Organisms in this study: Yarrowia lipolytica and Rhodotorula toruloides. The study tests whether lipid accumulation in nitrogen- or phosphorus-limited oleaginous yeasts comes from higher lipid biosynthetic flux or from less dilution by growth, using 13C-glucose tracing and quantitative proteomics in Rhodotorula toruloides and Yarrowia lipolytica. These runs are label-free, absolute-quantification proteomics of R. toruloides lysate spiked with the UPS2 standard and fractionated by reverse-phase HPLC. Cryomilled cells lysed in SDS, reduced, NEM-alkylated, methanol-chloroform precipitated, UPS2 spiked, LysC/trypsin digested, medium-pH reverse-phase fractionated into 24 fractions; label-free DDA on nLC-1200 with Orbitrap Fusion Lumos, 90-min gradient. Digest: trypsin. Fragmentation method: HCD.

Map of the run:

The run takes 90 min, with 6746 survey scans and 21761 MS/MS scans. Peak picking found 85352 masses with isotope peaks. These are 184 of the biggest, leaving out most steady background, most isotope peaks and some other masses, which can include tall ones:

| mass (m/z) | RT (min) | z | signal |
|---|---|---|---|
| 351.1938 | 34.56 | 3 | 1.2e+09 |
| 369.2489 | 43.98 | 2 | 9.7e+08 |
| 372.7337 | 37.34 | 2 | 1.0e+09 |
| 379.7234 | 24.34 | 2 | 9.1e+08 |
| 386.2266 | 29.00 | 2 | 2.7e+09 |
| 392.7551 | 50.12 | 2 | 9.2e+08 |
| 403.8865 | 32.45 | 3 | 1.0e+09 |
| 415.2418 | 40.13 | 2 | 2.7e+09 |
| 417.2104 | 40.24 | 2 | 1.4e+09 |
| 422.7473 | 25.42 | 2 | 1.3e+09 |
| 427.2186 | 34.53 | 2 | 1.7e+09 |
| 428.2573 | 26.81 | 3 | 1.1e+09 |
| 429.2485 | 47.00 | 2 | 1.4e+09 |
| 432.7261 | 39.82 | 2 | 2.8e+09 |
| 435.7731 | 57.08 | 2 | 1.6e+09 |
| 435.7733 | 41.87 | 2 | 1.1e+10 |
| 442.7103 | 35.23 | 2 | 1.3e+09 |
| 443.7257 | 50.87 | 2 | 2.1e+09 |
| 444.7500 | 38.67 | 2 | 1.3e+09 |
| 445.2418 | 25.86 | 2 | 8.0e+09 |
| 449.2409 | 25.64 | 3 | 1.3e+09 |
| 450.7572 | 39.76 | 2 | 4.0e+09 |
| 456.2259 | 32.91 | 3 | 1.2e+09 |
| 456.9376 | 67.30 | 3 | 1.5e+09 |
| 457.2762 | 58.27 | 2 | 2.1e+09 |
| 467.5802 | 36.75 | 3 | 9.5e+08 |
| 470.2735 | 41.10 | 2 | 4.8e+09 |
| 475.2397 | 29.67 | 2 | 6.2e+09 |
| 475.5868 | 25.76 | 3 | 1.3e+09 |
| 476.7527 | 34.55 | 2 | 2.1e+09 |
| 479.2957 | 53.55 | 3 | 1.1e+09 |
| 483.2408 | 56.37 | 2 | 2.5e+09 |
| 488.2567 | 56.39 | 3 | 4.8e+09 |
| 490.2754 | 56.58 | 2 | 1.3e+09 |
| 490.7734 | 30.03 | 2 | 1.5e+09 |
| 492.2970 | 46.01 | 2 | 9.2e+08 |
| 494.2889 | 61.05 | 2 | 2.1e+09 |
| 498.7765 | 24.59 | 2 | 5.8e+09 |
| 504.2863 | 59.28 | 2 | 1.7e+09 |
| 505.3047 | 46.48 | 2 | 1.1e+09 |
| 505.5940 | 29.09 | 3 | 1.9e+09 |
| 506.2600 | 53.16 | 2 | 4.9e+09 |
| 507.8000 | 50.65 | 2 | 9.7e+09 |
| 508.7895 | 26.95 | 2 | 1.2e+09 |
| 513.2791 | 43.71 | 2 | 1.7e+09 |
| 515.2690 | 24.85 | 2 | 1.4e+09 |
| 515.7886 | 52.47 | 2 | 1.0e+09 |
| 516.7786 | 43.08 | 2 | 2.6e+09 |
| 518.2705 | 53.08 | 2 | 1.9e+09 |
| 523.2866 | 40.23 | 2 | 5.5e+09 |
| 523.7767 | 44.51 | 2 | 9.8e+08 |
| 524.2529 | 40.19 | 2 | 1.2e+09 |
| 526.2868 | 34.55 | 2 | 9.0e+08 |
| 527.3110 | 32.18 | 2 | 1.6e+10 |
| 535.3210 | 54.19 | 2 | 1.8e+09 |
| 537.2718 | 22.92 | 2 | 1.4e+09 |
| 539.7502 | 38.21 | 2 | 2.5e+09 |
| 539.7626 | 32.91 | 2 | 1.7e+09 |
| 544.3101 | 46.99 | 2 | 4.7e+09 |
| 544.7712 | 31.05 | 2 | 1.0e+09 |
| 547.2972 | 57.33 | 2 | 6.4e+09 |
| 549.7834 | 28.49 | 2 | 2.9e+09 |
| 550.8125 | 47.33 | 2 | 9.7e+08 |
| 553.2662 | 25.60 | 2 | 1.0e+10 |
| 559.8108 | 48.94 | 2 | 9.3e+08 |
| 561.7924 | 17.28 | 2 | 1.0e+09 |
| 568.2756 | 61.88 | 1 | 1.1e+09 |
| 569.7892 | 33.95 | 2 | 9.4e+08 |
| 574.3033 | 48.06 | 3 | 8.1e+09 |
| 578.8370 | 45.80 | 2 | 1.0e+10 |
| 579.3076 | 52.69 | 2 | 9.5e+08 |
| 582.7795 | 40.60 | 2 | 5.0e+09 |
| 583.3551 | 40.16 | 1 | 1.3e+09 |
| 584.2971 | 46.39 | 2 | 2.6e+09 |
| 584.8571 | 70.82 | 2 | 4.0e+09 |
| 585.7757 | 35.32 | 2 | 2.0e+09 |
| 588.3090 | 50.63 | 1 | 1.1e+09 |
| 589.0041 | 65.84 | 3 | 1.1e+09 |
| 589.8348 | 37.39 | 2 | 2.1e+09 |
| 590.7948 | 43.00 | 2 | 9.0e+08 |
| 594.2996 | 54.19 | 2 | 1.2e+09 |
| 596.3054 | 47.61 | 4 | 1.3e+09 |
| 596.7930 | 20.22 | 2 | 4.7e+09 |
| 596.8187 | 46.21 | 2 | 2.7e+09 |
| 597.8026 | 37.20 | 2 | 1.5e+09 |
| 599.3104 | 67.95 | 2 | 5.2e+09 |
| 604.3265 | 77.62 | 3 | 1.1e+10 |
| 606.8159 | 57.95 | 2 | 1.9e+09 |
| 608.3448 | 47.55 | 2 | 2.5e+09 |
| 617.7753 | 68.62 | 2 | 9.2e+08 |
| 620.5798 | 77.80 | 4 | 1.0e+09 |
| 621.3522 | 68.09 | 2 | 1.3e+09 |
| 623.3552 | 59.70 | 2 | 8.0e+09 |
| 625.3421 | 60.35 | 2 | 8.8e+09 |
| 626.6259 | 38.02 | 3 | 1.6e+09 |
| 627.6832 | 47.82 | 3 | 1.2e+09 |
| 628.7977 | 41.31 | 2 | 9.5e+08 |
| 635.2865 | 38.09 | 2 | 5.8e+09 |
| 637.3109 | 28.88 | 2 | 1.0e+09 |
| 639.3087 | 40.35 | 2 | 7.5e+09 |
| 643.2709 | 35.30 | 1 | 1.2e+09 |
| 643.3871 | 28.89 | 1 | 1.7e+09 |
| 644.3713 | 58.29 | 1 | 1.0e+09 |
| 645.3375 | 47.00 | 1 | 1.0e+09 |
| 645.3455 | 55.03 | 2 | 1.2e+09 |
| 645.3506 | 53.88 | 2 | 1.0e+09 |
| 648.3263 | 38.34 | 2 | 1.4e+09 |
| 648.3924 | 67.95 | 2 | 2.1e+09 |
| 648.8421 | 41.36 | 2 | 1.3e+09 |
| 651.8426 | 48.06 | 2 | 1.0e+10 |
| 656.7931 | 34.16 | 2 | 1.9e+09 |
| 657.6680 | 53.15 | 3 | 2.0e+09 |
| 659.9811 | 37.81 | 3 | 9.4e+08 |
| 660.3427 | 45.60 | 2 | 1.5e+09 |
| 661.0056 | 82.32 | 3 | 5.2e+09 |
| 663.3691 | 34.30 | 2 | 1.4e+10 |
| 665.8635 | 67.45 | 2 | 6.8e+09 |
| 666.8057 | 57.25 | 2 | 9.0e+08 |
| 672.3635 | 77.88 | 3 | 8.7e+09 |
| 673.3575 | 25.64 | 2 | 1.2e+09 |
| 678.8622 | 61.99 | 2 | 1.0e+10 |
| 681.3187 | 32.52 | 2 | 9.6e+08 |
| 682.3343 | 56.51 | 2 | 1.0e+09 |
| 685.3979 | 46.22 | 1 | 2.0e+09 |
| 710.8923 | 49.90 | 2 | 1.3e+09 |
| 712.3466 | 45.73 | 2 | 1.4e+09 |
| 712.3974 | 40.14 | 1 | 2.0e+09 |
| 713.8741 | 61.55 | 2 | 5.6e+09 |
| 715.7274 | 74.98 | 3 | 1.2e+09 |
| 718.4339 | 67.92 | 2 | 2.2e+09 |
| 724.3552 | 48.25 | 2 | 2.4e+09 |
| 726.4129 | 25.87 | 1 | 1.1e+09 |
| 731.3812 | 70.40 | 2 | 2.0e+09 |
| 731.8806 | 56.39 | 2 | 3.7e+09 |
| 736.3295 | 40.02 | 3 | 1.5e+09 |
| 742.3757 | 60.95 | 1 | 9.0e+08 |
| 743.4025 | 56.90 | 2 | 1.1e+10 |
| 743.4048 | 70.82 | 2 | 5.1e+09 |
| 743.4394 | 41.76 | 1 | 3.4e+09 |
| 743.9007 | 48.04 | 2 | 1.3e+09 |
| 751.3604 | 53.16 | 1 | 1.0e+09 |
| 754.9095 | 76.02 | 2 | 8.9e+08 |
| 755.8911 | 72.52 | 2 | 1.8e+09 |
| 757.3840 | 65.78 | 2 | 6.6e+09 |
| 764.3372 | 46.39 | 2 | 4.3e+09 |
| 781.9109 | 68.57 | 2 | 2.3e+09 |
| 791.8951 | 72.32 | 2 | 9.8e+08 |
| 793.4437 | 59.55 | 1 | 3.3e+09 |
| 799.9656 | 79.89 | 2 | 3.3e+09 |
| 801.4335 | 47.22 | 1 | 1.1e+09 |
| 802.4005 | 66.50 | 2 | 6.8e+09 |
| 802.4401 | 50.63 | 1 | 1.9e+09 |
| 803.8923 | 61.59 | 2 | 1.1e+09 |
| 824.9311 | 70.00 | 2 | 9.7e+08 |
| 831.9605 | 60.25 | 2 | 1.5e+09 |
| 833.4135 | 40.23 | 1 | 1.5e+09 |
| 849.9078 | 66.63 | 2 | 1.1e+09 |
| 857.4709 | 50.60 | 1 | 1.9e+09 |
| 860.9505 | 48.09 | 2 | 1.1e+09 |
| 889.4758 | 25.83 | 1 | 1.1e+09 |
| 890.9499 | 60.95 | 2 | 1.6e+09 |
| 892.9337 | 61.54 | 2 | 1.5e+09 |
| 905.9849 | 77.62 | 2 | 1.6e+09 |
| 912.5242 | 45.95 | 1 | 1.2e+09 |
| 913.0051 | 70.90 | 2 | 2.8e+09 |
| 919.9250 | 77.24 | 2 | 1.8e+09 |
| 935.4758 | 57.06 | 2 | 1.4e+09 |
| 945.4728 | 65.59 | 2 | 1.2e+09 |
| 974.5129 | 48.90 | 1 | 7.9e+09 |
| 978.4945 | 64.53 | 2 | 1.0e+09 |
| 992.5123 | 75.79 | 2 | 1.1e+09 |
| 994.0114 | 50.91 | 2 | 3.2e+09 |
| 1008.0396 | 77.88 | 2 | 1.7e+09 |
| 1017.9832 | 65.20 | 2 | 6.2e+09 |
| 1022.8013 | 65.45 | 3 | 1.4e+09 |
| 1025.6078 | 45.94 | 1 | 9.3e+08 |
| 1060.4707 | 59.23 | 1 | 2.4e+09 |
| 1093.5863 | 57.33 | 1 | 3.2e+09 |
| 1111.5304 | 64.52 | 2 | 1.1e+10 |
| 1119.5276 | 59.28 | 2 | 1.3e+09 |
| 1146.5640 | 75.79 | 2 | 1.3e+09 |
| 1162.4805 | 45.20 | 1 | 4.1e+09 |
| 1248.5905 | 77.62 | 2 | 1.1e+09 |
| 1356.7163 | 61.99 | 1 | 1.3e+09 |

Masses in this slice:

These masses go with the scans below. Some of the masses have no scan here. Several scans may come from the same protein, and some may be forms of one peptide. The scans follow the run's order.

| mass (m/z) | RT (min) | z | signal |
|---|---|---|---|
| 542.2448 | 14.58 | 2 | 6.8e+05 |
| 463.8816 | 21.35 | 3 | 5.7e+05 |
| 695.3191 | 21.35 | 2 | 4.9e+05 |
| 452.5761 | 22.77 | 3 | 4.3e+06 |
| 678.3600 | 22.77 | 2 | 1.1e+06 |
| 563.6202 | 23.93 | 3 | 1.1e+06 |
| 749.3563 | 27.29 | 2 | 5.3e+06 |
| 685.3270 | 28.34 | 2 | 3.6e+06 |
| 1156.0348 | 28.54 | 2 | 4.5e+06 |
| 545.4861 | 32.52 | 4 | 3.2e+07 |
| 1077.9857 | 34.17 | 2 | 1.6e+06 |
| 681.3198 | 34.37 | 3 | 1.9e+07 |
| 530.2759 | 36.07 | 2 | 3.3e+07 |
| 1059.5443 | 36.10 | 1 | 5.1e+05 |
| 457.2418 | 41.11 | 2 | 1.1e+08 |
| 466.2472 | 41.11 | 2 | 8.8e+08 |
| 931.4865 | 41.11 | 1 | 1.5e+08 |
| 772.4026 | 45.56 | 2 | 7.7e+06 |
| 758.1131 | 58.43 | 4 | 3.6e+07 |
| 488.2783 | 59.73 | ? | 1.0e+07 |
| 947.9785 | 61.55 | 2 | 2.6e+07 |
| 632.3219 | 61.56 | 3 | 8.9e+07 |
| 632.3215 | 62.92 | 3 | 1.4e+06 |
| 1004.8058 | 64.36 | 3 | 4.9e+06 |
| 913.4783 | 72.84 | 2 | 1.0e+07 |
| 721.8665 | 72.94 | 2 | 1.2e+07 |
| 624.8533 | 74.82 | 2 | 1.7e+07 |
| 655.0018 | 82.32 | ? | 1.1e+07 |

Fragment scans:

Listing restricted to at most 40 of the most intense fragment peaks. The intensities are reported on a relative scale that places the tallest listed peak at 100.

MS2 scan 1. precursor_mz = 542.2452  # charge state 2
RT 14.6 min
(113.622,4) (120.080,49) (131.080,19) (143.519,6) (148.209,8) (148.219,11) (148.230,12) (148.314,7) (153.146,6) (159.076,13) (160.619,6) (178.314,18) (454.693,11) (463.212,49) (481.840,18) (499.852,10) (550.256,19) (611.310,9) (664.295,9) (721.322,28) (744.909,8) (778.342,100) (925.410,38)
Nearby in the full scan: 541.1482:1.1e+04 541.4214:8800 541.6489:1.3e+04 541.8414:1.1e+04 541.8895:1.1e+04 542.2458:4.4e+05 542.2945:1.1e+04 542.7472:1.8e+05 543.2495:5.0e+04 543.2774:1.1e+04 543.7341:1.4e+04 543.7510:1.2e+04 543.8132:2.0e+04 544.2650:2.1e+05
Putative IDs: {"SAFGGNSSSGGR": 0.85}
Ions assigned: y6 = 550.256; y7 = 664.295; y8 = 721.322; y9 = 778.342; y10 = 925.410; y10++ = 463.212; b2 = 159.076; y10-NH3++ = 454.693; a2 = 131.080; Imm-F = 120.080

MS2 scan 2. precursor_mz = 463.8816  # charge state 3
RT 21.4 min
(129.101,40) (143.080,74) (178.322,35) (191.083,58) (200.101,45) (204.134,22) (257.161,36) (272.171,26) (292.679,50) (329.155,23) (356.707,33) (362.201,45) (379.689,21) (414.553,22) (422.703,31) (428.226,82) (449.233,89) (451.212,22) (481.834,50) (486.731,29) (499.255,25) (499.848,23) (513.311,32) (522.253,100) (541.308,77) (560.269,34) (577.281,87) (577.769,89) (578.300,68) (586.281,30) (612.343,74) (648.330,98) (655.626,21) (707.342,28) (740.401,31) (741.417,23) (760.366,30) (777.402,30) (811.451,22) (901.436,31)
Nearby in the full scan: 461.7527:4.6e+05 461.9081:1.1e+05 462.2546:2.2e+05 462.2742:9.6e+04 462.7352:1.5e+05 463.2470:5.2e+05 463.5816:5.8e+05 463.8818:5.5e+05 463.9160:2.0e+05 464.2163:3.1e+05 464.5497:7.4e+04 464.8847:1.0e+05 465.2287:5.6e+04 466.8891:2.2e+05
Putative IDs: {"SMQAAGHEGAFQR": 0.99}
Ions assigned: y5 = 578.300; y6 = 707.342; y7++ = 422.703; y8++ = 451.212; y9++ = 486.731; y10++ = 522.253; y11++ = 586.281; y11-H2O++ = 577.281; y11-NH3++ = 577.769; a2 = 191.083; internal AAG = 200.101
Probable co-eluting peptide: GRDVIAQAQSGTGK, 3+, precursor 463.25. Ions: y2 = 204.134; b3 = 329.155; y4 = 362.201; b4 = 428.226; y5 = 449.233; b5 = 541.308; b6 = 612.343; y7 = 648.330; b7 = 740.401

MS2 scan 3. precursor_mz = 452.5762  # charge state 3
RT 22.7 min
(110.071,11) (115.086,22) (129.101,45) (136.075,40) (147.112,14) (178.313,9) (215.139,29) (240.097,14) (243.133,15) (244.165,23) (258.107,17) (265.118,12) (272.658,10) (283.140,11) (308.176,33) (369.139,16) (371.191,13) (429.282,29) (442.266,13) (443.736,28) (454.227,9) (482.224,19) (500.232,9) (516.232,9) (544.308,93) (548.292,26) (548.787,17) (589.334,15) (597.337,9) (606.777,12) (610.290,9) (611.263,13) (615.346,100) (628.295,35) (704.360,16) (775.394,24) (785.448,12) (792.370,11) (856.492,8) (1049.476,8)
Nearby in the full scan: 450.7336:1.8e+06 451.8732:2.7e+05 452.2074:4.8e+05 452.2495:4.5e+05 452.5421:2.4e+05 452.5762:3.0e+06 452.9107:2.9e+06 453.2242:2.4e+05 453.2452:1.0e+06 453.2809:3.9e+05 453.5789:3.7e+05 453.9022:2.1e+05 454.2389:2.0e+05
Putative IDs: {"LEQEAGIADGKPK": 0.99}
Ions assigned: y1 = 147.112; y2 = 244.165; y4 = 429.282; y5 = 544.308; y5++ = 272.658; y6 = 615.346; y6++ = 308.176; y8 = 785.448; y9 = 856.492; b2 = 243.133; b3 = 371.191; b4 = 500.232; b6 = 628.295; y1-H2O = 129.101; y6-H2O = 597.337; y11-H2O++ = 548.292; y11-NH3++ = 548.787; b4-H2O = 482.224; b6-H2O = 610.290; b6-NH3 = 611.263; a2 = 215.139; internal EQ-H2O = 240.097; internal EQ = 258.107

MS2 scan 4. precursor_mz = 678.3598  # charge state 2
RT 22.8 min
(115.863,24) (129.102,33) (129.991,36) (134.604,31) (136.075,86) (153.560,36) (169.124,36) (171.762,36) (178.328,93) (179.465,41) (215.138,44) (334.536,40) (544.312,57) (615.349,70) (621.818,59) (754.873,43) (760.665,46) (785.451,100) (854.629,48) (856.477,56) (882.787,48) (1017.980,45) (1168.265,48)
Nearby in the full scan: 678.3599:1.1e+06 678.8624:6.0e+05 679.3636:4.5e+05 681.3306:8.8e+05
The same neutral mass as scan 3, in a different charge state and at about the same time. The peaks in common include that scan's y5, y6, y8 and y9.
Putative IDs: {"LEQEAGIADGKPK": 0.90}
Ions assigned: y5 = 544.312; y6 = 615.349; y8 = 785.451; y9 = 856.477; y12++ = 621.818; y1-H2O = 129.102; a2 = 215.138

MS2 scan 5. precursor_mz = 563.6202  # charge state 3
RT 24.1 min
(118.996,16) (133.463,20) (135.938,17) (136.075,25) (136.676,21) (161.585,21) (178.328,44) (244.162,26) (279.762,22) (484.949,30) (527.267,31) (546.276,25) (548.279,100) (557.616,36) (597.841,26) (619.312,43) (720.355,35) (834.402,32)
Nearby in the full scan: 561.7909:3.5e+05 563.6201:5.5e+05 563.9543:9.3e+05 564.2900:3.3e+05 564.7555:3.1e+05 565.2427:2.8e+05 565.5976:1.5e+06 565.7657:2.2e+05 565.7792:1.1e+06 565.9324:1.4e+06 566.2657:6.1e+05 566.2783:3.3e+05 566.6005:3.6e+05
Putative IDs: {"KRPYFYNTATQGSR": 0.90}
Ions assigned: y5 = 548.279; y6 = 619.312; y7 = 720.355; y8 = 834.402; b8-NH3++ = 527.267; prec-H2O+++ = 557.616; Imm-Y = 136.075

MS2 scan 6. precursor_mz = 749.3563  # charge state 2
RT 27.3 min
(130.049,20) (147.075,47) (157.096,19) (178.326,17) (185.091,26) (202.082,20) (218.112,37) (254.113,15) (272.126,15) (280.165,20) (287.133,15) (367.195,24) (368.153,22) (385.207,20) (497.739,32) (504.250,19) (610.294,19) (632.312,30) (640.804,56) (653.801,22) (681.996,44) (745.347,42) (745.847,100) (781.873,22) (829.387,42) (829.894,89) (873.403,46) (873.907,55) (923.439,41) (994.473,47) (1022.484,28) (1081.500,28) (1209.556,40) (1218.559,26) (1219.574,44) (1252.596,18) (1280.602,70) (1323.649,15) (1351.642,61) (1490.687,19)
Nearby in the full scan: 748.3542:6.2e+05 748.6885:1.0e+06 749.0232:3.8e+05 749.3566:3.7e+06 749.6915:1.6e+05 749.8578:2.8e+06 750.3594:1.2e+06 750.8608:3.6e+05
Putative IDs: {"RFAEQYQASQAAQ": 0.99}
Ions assigned: y1 = 147.075; y2 = 218.112; b4 = 504.250; b5 = 632.312; b7 = 923.439; b8 = 994.473; b8++ = 497.739; b9 = 1081.500; b10 = 1209.556; b11 = 1280.602; b11++ = 640.804; b12 = 1351.642; y1-NH3 = 130.049; y3-NH3 = 272.126; a11 = 1252.596; internal QAS = 287.133

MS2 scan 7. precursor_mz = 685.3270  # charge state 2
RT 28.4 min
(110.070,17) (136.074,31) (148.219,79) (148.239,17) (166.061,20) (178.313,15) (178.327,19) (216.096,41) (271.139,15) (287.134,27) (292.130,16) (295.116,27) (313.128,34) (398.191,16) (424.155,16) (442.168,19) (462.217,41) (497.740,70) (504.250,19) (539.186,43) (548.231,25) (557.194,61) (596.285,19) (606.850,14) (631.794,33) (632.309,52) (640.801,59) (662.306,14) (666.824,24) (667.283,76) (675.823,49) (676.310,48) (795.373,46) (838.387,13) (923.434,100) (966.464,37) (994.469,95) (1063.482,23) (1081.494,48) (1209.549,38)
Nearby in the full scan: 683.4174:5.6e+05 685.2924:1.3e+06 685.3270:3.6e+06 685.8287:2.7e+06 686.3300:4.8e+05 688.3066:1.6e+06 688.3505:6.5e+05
Compared with scan 6, the neutral mass is about 128.06 Da lighter. The peaks in common include that scan's b4, b5, b7, b8, b8++, b9, b10 and b11++.
Putative IDs: {"RFAEQYQASQAA": 0.99}
Ions assigned: b4 = 504.250; b5 = 632.309; b6 = 795.373; b6++ = 398.191; b7 = 923.434; b7++ = 462.217; b8 = 994.469; b8++ = 497.740; b9 = 1081.494; b10 = 1209.549; b11++ = 640.801; y3-H2O = 271.139; b9-H2O = 1063.482; b10-H2O++ = 596.285; b11-H2O++ = 631.794; prec-H2O++ = 676.310; internal SQ = 216.096; internal QAS = 287.134; internal QY = 292.130; Imm-Y = 136.074

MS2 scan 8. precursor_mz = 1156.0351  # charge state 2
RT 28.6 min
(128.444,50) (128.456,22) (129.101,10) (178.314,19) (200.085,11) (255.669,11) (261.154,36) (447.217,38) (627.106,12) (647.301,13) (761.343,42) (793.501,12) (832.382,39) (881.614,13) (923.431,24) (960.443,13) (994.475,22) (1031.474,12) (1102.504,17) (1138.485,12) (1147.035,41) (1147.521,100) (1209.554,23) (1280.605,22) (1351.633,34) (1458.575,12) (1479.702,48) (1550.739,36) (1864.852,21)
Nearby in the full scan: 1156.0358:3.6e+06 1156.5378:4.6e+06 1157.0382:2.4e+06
Relative to scan 6, the neutral mass is about 813.36 Da heavier. Shared peaks include scan 6's b7, b8, b10, b11 and b12. Shifted by that mass: scan 6's y1 to 960.443 (y10 here), y2 to 1031.474 (y11 here).
Putative IDs: {"RFAEQYQASQAAQAGGAEGENK": 0.90}
Ions assigned: y2 = 261.154; y4 = 447.217; y6 = 647.301; y8 = 761.343; y9 = 832.382; y10 = 960.443; y11 = 1031.474; y12 = 1102.504; b7 = 923.431; b8 = 994.475; b10 = 1209.554; b11 = 1280.605; b12 = 1351.633; b13 = 1479.702; b14 = 1550.739; b18 = 1864.852; y1-H2O = 129.101; prec-H2O++ = 1147.035; prec-NH3++ = 1147.521

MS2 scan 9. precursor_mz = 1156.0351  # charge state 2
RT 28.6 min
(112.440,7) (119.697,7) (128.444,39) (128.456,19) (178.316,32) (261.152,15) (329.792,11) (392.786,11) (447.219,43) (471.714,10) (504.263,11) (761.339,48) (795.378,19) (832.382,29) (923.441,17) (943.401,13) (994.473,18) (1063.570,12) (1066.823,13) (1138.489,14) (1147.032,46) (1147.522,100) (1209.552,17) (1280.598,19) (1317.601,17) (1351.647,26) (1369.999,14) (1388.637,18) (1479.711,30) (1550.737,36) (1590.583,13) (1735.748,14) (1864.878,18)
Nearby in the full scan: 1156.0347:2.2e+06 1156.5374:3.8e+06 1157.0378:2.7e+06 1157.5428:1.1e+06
The same precursor as scan 8 and at about the same time. The peaks in common include scan 8's b12, b13, b14, b18, y2, y4, y8 and y9.
Putative IDs: {"RFAEQYQASQAAQAGGAEGENK": 0.99}
Ions assigned: y2 = 261.152; y4 = 447.219; y8 = 761.339; y9 = 832.382; y14 = 1317.601; y15 = 1388.637; b4 = 504.263; b6 = 795.378; b7 = 923.441; b8 = 994.473; b10 = 1209.552; b11 = 1280.598; b12 = 1351.647; b13 = 1479.711; b14 = 1550.737; b18 = 1864.878; y10-NH3 = 943.401; prec-H2O++ = 1147.032; prec-NH3++ = 1147.522

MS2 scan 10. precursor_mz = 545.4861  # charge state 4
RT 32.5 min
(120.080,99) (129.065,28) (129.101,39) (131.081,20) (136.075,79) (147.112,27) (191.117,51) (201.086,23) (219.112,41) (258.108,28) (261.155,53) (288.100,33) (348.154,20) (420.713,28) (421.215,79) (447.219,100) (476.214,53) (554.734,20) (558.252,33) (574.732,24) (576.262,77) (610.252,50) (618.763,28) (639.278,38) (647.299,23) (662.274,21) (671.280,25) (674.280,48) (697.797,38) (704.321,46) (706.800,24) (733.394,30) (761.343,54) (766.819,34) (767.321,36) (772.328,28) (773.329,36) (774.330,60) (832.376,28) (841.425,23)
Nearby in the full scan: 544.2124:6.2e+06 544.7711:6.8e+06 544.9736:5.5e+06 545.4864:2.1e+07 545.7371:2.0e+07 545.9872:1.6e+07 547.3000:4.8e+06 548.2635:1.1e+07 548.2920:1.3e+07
Putative IDs: unidentified

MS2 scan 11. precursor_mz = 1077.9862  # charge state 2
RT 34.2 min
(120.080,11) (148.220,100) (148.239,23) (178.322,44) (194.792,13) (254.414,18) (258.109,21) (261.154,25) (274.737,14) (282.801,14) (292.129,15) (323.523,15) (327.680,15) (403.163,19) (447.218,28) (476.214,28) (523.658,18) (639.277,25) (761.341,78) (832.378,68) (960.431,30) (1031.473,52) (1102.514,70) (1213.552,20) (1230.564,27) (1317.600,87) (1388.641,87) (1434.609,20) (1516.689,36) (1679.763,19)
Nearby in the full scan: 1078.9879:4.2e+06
Compared with scan 8, the neutral mass is about 156.10 Da lighter. Recurring here: that scan's y2, y4, y8, y9, y10, y11 and y12.
Putative IDs: {"FAEQYQASQAAQAGGAEGENK": 0.99}
Ions assigned: y2 = 261.154; y4 = 447.218; y8 = 761.341; y9 = 832.378; y10 = 960.431; y11 = 1031.473; y12 = 1102.514; y13 = 1230.564; y14 = 1317.600; y15 = 1388.641; y16 = 1516.689; y17 = 1679.763; b4 = 476.214; b5 = 639.277; y13-NH3 = 1213.552; b14-NH3 = 1434.609; internal EQ = 258.109; internal QY = 292.129; Imm-F = 120.080

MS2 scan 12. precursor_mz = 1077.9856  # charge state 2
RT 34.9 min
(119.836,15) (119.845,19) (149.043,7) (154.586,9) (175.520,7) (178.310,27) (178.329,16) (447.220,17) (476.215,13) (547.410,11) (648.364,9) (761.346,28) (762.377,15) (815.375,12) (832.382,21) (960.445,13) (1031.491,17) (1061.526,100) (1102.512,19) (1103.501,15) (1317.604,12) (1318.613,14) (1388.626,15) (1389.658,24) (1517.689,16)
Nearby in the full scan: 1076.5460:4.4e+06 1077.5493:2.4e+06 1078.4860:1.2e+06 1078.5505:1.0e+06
The same precursor as scan 11. The peaks in common include scan 11's y4, y8, y9, y10, y11, y12, y14 and y15.
Putative IDs: {"FAEQYQASQAAQAGGAEGENK": 0.90}
Ions assigned: y4 = 447.220; y8 = 761.346; y9 = 832.382; y10 = 960.445; y11 = 1031.491; y12 = 1102.512; y14 = 1317.604; y15 = 1388.626; b4 = 476.215; y14 iso1 = 1318.613

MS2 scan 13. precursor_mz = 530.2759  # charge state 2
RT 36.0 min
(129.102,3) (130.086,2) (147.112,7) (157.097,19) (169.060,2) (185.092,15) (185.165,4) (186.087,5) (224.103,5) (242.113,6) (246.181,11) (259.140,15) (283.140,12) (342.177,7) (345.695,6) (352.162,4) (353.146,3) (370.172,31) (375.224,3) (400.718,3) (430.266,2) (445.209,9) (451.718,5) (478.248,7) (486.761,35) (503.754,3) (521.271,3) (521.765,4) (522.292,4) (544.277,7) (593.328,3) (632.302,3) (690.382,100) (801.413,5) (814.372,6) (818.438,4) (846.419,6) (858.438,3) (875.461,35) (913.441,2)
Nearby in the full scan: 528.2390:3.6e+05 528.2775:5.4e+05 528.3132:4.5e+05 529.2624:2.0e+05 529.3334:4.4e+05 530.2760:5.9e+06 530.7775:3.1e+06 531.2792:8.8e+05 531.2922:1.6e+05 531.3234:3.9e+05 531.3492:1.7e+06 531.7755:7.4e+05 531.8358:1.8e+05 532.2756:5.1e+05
Putative IDs: {"SPGQPAFEVK": 0.99}
Ions assigned: y1 = 147.112; y2 = 246.181; y3 = 375.224; y4 = 522.292; y5 = 593.328; y6 = 690.382; y6++ = 345.695; y7 = 818.438; y8 = 875.461; y9++ = 486.761; b2 = 185.092; b3 = 242.113; b4 = 370.172; b8 = 814.372; b9 = 913.441; y1-H2O = 129.102; y1-NH3 = 130.086; y7-NH3 = 801.413; y7-H2O++ = 400.718; y8-NH3 = 858.438; y9-NH3++ = 478.248; b3-H2O = 224.103; b4-H2O = 352.162; b4-NH3 = 353.146; a2 = 157.097; a4 = 342.177; prec-H2O++ = 521.271; prec-NH3++ = 521.765; internal GQ = 186.087; internal PGQ = 283.140; internal PAFE = 445.209; internal PAFEV = 544.277

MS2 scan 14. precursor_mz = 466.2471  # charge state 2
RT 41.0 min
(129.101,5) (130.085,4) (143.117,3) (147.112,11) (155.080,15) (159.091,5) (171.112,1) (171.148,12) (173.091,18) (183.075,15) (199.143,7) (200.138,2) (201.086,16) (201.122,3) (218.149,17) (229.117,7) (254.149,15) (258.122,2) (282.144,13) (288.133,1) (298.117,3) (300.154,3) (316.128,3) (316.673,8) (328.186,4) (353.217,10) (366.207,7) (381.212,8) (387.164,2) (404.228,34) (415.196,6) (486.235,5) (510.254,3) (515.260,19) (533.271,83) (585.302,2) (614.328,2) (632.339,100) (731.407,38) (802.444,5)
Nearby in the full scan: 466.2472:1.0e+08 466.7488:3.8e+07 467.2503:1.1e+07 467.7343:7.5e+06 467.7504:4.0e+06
Putative IDs: {"EAVVEWAK": 0.99}
Ions assigned: y1 = 147.112; y2 = 218.149; y3 = 404.228; y4 = 533.271; y5 = 632.339; y5++ = 316.673; y6 = 731.407; y6++ = 366.207; y7 = 802.444; b2 = 201.086; b3 = 300.154; y1-H2O = 129.101; y1-NH3 = 130.085; y2-H2O = 200.138; y2-NH3 = 201.122; y4-H2O = 515.260; y5-H2O = 614.328; b2-H2O = 183.075; b3-H2O = 282.144; b4-H2O = 381.212; b5-H2O = 510.254; a2 = 173.091; internal AV-CO = 143.117; internal AV = 171.112; internal VV-CO = 171.148; internal VV = 199.143; internal VE = 229.117; internal WA = 258.122; internal EW-CO = 288.133; internal EW-H2O = 298.117; internal EW = 316.128; internal VVE = 328.186; internal EWA = 387.164; internal VEW = 415.196; internal VEWA = 486.235; Imm-W = 159.091

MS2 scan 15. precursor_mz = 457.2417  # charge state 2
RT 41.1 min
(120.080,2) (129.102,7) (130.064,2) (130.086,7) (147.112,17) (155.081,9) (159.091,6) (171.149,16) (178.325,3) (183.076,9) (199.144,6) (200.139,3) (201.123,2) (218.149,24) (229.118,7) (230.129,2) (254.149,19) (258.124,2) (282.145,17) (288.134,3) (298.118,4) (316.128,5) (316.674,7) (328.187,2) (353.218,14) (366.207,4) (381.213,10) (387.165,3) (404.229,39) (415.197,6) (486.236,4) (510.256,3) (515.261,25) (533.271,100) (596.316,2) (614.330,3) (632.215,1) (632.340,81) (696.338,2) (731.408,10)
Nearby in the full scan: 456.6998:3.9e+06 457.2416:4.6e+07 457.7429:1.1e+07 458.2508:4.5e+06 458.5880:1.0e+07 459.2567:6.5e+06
Against scan 14, the neutral mass is about 18.01 Da lighter. Shared peaks include scan 14's y1, y2, y3, y4, y5, y5++, y6 and y6++. Moved by the same mass: scan 14's b2 to 183.076, b3 to 282.145.
Putative IDs: {"(-18.01)-EAVVEWAK": 0.75}
Ions assigned: y1 = 147.112; y2 = 218.149; y3 = 404.229; y4 = 533.271; y5 = 632.340; y5++ = 316.674; y6 = 731.408; y6++ = 366.207; b2 = 183.076; b3 = 282.145; b4 = 381.213; b5 = 510.256; b6 = 696.338; y1-H2O = 129.102; y1-NH3 = 130.086; y2-H2O = 200.139; y2-NH3 = 201.123; y4-H2O = 515.261; y5-H2O = 614.330; a2 = 155.081; a3 = 254.149; a4 = 353.218; internal VV-CO = 171.149; internal VV = 199.144; internal VE = 229.118; internal WA-CO = 230.129; internal WA = 258.124; internal EW-CO = 288.134; internal EW-H2O = 298.118; internal EW = 316.128; internal VVE = 328.187; internal EWA = 387.165; internal VEW = 415.197; internal VEWA = 486.236; Imm-W = 159.091

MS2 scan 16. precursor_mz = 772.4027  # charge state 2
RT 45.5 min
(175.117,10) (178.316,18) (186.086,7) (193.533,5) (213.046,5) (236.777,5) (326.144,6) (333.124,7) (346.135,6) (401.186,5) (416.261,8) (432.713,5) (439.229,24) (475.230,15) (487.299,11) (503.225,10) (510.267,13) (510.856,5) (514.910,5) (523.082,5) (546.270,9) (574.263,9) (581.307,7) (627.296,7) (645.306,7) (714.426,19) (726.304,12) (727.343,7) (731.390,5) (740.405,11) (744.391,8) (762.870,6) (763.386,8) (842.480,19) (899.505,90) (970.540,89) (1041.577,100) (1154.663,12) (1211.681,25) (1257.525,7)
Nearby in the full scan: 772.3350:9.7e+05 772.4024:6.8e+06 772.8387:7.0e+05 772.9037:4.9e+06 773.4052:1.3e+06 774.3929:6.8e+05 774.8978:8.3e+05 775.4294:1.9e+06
Putative IDs: {"GGAM(+15.99)GLAAGGAGAVALQR": 0.99}
Ions assigned: y1 = 175.117; y3 = 416.261; y4 = 487.299; y7 = 714.426; y9 = 842.480; y10 = 899.505; y11 = 970.540; y12 = 1041.577; y13 = 1154.663; y14 = 1211.681; b3 = 186.086; b4 = 333.124; b6 = 503.225; b7 = 574.263; b8 = 645.306; b5-CH4SO = 326.144; b6-CH4SO = 439.229; b7-CH4SO = 510.267; b8-CH4SO = 581.307; b8-H2O = 627.296; a6 = 475.230; a7 = 546.270; prec-CH4SO++ = 740.405; prec-H2O++ = 763.386

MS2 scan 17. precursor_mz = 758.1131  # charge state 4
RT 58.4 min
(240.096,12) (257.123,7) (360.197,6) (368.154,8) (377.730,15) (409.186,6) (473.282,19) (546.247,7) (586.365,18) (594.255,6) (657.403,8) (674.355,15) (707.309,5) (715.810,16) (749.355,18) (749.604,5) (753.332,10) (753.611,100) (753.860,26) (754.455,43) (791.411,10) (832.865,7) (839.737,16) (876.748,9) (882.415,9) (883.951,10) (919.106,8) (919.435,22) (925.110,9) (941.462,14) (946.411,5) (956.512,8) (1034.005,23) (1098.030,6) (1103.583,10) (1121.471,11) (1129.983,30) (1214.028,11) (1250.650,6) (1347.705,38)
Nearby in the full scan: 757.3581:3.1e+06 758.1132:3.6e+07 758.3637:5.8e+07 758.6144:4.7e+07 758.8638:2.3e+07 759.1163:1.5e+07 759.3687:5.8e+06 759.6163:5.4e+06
Putative IDs: {"QQQQGHQQGQDANPHPFFSDPAILNAR": 0.99}
Ions assigned: y3 = 360.197; y4 = 473.282; y5 = 586.365; y6 = 657.403; y7 = 754.455; y7++ = 377.730; y9 = 956.512; y10 = 1103.583; y11 = 1250.650; y12 = 1347.705; y12++ = 674.355; y14++ = 791.411; y16++ = 883.951; y17++ = 941.462; y19++ = 1034.005; y20++ = 1098.030; y23+++ = 839.737; y24+++ = 882.415; y25+++ = 925.110; b2 = 257.123; b2-NH3 = 240.096; b3-NH3 = 368.154; b7-H2O++ = 409.186; b8-NH3 = 946.411; b13-H2O++ = 715.810; b15-H2O++ = 832.865; b20-NH3++ = 1129.983; b22-NH3++ = 1214.028; prec-H2O++++ = 753.611; prec-NH3++++ = 753.860; internal PFFSD = 594.255

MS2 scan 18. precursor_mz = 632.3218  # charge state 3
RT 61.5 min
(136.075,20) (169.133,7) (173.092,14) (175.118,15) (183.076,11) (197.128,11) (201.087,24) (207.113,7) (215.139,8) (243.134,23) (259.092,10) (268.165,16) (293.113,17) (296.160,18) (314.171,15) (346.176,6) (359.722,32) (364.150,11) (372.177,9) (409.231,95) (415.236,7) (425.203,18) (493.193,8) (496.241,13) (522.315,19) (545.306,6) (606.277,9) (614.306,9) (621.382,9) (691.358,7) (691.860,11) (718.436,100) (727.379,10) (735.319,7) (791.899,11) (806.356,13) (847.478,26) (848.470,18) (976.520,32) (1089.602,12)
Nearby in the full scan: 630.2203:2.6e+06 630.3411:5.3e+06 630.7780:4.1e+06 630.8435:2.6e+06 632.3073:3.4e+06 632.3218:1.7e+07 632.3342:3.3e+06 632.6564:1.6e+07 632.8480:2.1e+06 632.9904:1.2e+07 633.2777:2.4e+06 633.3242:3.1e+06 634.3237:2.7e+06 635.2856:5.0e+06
Putative IDs: {"EAIEAYEIEEPVIPHR": 0.99}
Ions assigned: y1 = 175.118; y3 = 409.231; y4 = 522.315; y5 = 621.382; y6 = 718.436; y6++ = 359.722; y7 = 847.478; y8 = 976.520; y9 = 1089.602; y9++ = 545.306; y11++ = 691.358; b2 = 201.087; b3 = 314.171; b7 = 806.356; y7-H2O++ = 415.236; b2-H2O = 183.076; b3-H2O = 296.160; b4-H2O = 425.203; b5-H2O = 496.241; a2 = 173.092; internal PV-CO = 169.133; internal PV = 197.128; internal IE-CO = 215.139; internal IE = 243.134; internal EE = 259.092; internal YE = 293.113; internal EAY = 364.150; internal EIE = 372.177; internal EAYE = 493.193; Imm-Y = 136.075; y11++ iso1 = 691.860

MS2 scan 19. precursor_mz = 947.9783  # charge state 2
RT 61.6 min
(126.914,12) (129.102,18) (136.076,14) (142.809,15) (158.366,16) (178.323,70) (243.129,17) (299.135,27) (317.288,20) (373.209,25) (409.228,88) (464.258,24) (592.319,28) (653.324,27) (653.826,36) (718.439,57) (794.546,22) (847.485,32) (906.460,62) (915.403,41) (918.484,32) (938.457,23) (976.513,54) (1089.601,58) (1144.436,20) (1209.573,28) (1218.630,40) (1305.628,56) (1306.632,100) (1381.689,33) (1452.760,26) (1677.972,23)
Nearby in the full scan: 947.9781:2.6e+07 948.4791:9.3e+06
Same neutral mass as scan 18, at another charge and at about the same time. Shared peaks include scan 18's y3, y6, y7, y8 and y9.
Putative IDs: {"EAIEAYEIEEPVIPHR": 0.99}
Ions assigned: y3 = 409.228; y6 = 718.439; y7 = 847.485; y8 = 976.513; y9 = 1089.601; y10 = 1218.630; y11 = 1381.689; y12 = 1452.760; Imm-Y = 136.076

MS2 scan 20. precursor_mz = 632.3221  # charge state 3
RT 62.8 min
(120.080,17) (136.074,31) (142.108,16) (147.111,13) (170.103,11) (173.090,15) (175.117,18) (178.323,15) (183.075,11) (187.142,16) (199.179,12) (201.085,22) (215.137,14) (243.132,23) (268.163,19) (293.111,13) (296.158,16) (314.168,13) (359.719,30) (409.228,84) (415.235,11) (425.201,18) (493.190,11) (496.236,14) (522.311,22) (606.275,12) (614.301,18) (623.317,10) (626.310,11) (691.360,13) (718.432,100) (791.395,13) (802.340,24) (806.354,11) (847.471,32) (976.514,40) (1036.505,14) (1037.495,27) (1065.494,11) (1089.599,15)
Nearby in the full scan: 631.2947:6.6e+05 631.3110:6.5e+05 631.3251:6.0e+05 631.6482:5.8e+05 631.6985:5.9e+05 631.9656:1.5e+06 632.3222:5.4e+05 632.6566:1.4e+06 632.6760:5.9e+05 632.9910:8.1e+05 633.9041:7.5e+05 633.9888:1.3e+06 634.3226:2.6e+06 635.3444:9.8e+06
Same precursor as scan 18. Recurring here: that scan's y3, y4, y6, y6++, y7, y8, y9 and y11++.
Putative IDs: {"EAIEAYEIEEPVIPHR": 0.99}
Ions assigned: y1 = 175.117; y3 = 409.228; y4 = 522.311; y6 = 718.432; y6++ = 359.719; y7 = 847.471; y8 = 976.514; y9 = 1089.599; y11++ = 691.360; y13++ = 791.395; b2 = 201.085; b3 = 314.168; b7 = 806.354; y7-H2O++ = 415.235; b2-H2O = 183.075; b3-H2O = 296.158; b4-H2O = 425.201; b5-H2O = 496.236; a2 = 173.090; prec-H2O+++ = 626.310; internal IE-CO = 215.137; internal IE = 243.132; internal YE = 293.111; internal EAYE = 493.190; Imm-Y = 136.074

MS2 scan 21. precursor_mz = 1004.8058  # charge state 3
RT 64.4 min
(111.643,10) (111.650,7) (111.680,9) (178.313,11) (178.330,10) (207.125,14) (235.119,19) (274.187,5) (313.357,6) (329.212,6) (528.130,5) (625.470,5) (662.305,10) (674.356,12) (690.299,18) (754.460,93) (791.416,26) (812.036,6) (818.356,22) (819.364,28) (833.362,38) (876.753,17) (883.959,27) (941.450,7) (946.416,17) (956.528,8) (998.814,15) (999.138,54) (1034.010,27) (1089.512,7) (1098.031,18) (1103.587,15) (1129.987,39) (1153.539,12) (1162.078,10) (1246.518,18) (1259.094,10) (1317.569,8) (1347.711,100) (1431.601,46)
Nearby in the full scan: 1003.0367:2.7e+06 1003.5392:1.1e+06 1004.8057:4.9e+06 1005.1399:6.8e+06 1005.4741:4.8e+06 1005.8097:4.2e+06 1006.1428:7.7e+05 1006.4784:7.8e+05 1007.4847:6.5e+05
Compared with scan 17, the neutral mass is about 17.03 Da lighter. Recurring here: that scan's y9, y10, y12, y12++, y14++, y16++, y19++ and y20++.
Putative IDs: {"(-17.03)-QQQQGHQQGQDANPHPFFSDPAILNAR": 0.99}
Ions assigned: y6++ = 329.212; y7 = 754.460; y9 = 956.528; y10 = 1103.587; y12 = 1347.711; y12++ = 674.356; y14++ = 791.416; y16++ = 883.959; y19++ = 1034.010; y20++ = 1098.031; y21++ = 1162.078; y23++ = 1259.094; b6 = 690.299; b7 = 818.356; b8 = 946.416; b11 = 1246.518; b12 = 1317.569; b13 = 1431.601; b15++ = 833.362; b20++ = 1129.987; y20-NH3++ = 1089.512; y21-NH3++ = 1153.539; a6 = 662.305; prec-H2O+++ = 998.814; prec-NH3+++ = 999.138; internal PH-CO = 207.125; internal PH = 235.119

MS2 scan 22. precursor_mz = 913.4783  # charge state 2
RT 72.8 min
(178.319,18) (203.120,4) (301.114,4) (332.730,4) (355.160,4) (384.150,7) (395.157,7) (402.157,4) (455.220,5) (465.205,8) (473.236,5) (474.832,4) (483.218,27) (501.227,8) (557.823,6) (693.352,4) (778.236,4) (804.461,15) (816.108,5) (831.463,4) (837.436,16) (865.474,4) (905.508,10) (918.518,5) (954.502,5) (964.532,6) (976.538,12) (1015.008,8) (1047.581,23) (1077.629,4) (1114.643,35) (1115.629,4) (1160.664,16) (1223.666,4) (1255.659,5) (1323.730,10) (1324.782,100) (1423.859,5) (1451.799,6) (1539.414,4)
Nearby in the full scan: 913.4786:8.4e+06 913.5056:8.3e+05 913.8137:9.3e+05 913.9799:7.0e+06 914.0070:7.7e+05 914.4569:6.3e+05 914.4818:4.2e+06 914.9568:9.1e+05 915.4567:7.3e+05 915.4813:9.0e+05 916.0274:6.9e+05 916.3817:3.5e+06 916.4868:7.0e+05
Putative IDs: {"MVGSGAYIAATPLTFAQK": 0.90}
Ions assigned: y7 = 804.461; y8 = 905.508; y9 = 976.538; y10 = 1047.581; y11 = 1160.664; y12 = 1323.730; y14 = 1451.799; a2 = 203.120

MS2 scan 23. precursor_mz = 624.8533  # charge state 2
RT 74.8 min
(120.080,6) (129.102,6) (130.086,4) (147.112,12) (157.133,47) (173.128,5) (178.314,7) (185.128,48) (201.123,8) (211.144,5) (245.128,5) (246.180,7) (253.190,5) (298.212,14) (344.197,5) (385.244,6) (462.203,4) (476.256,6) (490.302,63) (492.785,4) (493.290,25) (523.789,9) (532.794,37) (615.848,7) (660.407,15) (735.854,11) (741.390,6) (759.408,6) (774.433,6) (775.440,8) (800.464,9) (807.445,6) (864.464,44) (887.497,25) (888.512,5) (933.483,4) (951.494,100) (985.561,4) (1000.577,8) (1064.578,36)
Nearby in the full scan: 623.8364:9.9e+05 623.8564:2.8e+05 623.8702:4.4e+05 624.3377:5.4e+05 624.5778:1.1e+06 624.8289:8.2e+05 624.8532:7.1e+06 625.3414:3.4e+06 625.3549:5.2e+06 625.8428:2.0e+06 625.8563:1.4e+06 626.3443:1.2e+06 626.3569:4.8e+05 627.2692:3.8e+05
Putative IDs: {"ALLSGM(+15.99)GLPFVK": 0.99}
Ions assigned: y1 = 147.112; y2 = 246.180; y4 = 490.302; y6 = 660.407; y7 = 807.445; y8 = 864.464; y9 = 951.494; y9++ = 476.256; y10 = 1064.578; y10++ = 532.794; b2 = 185.128; b3 = 298.212; b4 = 385.244; b8 = 759.408; y1-H2O = 129.102; y1-NH3 = 130.086; y8-CH4SO = 800.464; y9-CH4SO = 887.497; y9-H2O = 933.483; y10-CH4SO = 1000.577; y10-H2O++ = 523.789; b8-H2O = 741.390; a2 = 157.133; prec-H2O++ = 615.848; internal LS-CO = 173.128; internal LS = 201.123; internal LP = 211.144; internal PF = 245.128; internal PFV = 344.197; Imm-F = 120.080

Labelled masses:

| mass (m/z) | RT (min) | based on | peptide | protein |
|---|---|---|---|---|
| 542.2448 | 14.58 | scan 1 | SAFGGNSSSGGR | CCR4-NOT transcription complex subunit 4 (A0A2T0ADJ2) |
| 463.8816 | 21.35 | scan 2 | SMQAAGHEGAFQR | Glutamine-dependent NAD(+) synthetase (A0A2T0AJL8) |
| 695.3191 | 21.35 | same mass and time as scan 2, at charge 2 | SMQAAGHEGAFQR | Glutamine-dependent NAD(+) synthetase (A0A2T0AJL8) |
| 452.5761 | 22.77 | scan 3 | LEQEAGIADGKPK | BY PROTMAP: gi|342321546|gb|EGU13479.1| D-amino-acid oxidase [Rhodotorula glutinis ATCC 204091] (A0A0K3CHW6) |
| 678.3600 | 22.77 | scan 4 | LEQEAGIADGKPK | BY PROTMAP: gi|342321546|gb|EGU13479.1| D-amino-acid oxidase [Rhodotorula glutinis ATCC 204091] (A0A0K3CHW6) |
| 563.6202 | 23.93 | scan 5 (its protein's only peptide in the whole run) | KRPYFYNTATQGSR | Peptidyl-prolyl cis-trans isomerase (A0A2T0A3R7) (rests on one peptide) |
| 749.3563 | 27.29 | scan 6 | RFAEQYQASQAAQ | Nascent polypeptide-associated complex subunit beta (A0A061AKA2) |
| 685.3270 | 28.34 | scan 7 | RFAEQYQASQAA | Nascent polypeptide-associated complex subunit beta (A0A061AKA2) |
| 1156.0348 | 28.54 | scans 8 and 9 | RFAEQYQASQAAQAGGAEGENK | Nascent polypeptide-associated complex subunit beta (A0A061AKA2) |
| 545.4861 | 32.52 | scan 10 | unlabelled | - |
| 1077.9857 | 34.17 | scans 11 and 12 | FAEQYQASQAAQAGGAEGENK | Nascent polypeptide-associated complex subunit beta (A0A061AKA2) |
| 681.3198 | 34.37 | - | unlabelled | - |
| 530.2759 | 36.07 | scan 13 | SPGQPAFEVK | BY PROTMAP: gi|342320177|gb|EGU12119.1| WD-repeat-containing protein [Rhodotorula glutinis ATCC 204091] (A0A0K3CR65) |
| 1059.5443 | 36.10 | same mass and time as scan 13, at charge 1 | SPGQPAFEVK | BY PROTMAP: gi|342320177|gb|EGU12119.1| WD-repeat-containing protein [Rhodotorula glutinis ATCC 204091] (A0A0K3CR65) |
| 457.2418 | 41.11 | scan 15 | (-18.01)-EAVVEWAK (uncertain) | BY PROTMAP: gi|342321546|gb|EGU13479.1| D-amino-acid oxidase [Rhodotorula glutinis ATCC 204091] (A0A0K3CHW6), if the peptide is right |
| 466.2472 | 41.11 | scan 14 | EAVVEWAK | BY PROTMAP: gi|342321546|gb|EGU13479.1| D-amino-acid oxidase [Rhodotorula glutinis ATCC 204091] (A0A0K3CHW6) |
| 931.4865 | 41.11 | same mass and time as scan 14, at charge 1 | EAVVEWAK | BY PROTMAP: gi|342321546|gb|EGU13479.1| D-amino-acid oxidase [Rhodotorula glutinis ATCC 204091] (A0A0K3CHW6) |
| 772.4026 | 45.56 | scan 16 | GGAM(+15.99)GLAAGGAGAVALQR | BY PROTMAP: gi|342321546|gb|EGU13479.1| D-amino-acid oxidase [Rhodotorula glutinis ATCC 204091] (A0A0K3CHW6) |
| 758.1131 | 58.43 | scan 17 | QQQQGHQQGQDANPHPFFSDPAILNAR | CCR4-NOT transcription complex subunit 4 (A0A2T0ADJ2) |
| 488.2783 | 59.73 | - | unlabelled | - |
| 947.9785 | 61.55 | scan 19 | EAIEAYEIEEPVIPHR | BY PROTMAP: gi|342320177|gb|EGU12119.1| WD-repeat-containing protein [Rhodotorula glutinis ATCC 204091] (A0A0K3CR65) |
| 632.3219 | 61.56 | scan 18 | EAIEAYEIEEPVIPHR | BY PROTMAP: gi|342320177|gb|EGU12119.1| WD-repeat-containing protein [Rhodotorula glutinis ATCC 204091] (A0A0K3CR65) |
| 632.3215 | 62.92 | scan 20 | EAIEAYEIEEPVIPHR | BY PROTMAP: gi|342320177|gb|EGU12119.1| WD-repeat-containing protein [Rhodotorula glutinis ATCC 204091] (A0A0K3CR65) |
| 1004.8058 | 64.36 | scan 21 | (-17.03)-QQQQGHQQGQDANPHPFFSDPAILNAR | CCR4-NOT transcription complex subunit 4 (A0A2T0ADJ2) |
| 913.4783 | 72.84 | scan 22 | MVGSGAYIAATPLTFAQK | BY PROTMAP: gi|342321546|gb|EGU13479.1| D-amino-acid oxidase [Rhodotorula glutinis ATCC 204091] (A0A0K3CHW6) |
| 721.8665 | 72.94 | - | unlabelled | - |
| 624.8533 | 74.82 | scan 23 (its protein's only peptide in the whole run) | ALLSGM(+15.99)GLPFVK | 60s ribosomal protein l7 (A0A2T0ACG3) (rests on one peptide) |
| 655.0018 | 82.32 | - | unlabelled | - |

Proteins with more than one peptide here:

- Scans 1, 17 and 21: 2 peptides of CCR4-NOT transcription complex subunit 4 (AAT19DRAFT_13089, A0A2T0ADJ2). These scans cover residues 739-750 and 929-955 of its 1042 residues.
- Scans 3, 4, 14, 16 and 22: 4 peptides of BY PROTMAP: gi|342321546|gb|EGU13479.1| D-amino-acid oxidase [Rhodotorula glutinis ATCC 204091] (FGENESH: predicted gene_8.264, A0A0K3CHW6). These scans cover residues 549-566, 626-638, 647-654 and 669-686 of its 748 residues. Scan 15 may belong here too.
- Scans 6, 7, 8, 9, 11 and 12: 4 peptides of Nascent polypeptide-associated complex subunit beta (RHTO0S_01e06458g, A0A061AKA2). These scans cover residues 123-144 of its 172 residues.
- Scans 13, 18, 19 and 20: 2 peptides of BY PROTMAP: gi|342320177|gb|EGU12119.1| WD-repeat-containing protein [Rhodotorula glutinis ATCC 204091] (FGENESH: predicted gene_11.53, A0A0K3CR65). These scans cover residues 361-376 and 733-742 of its 844 residues.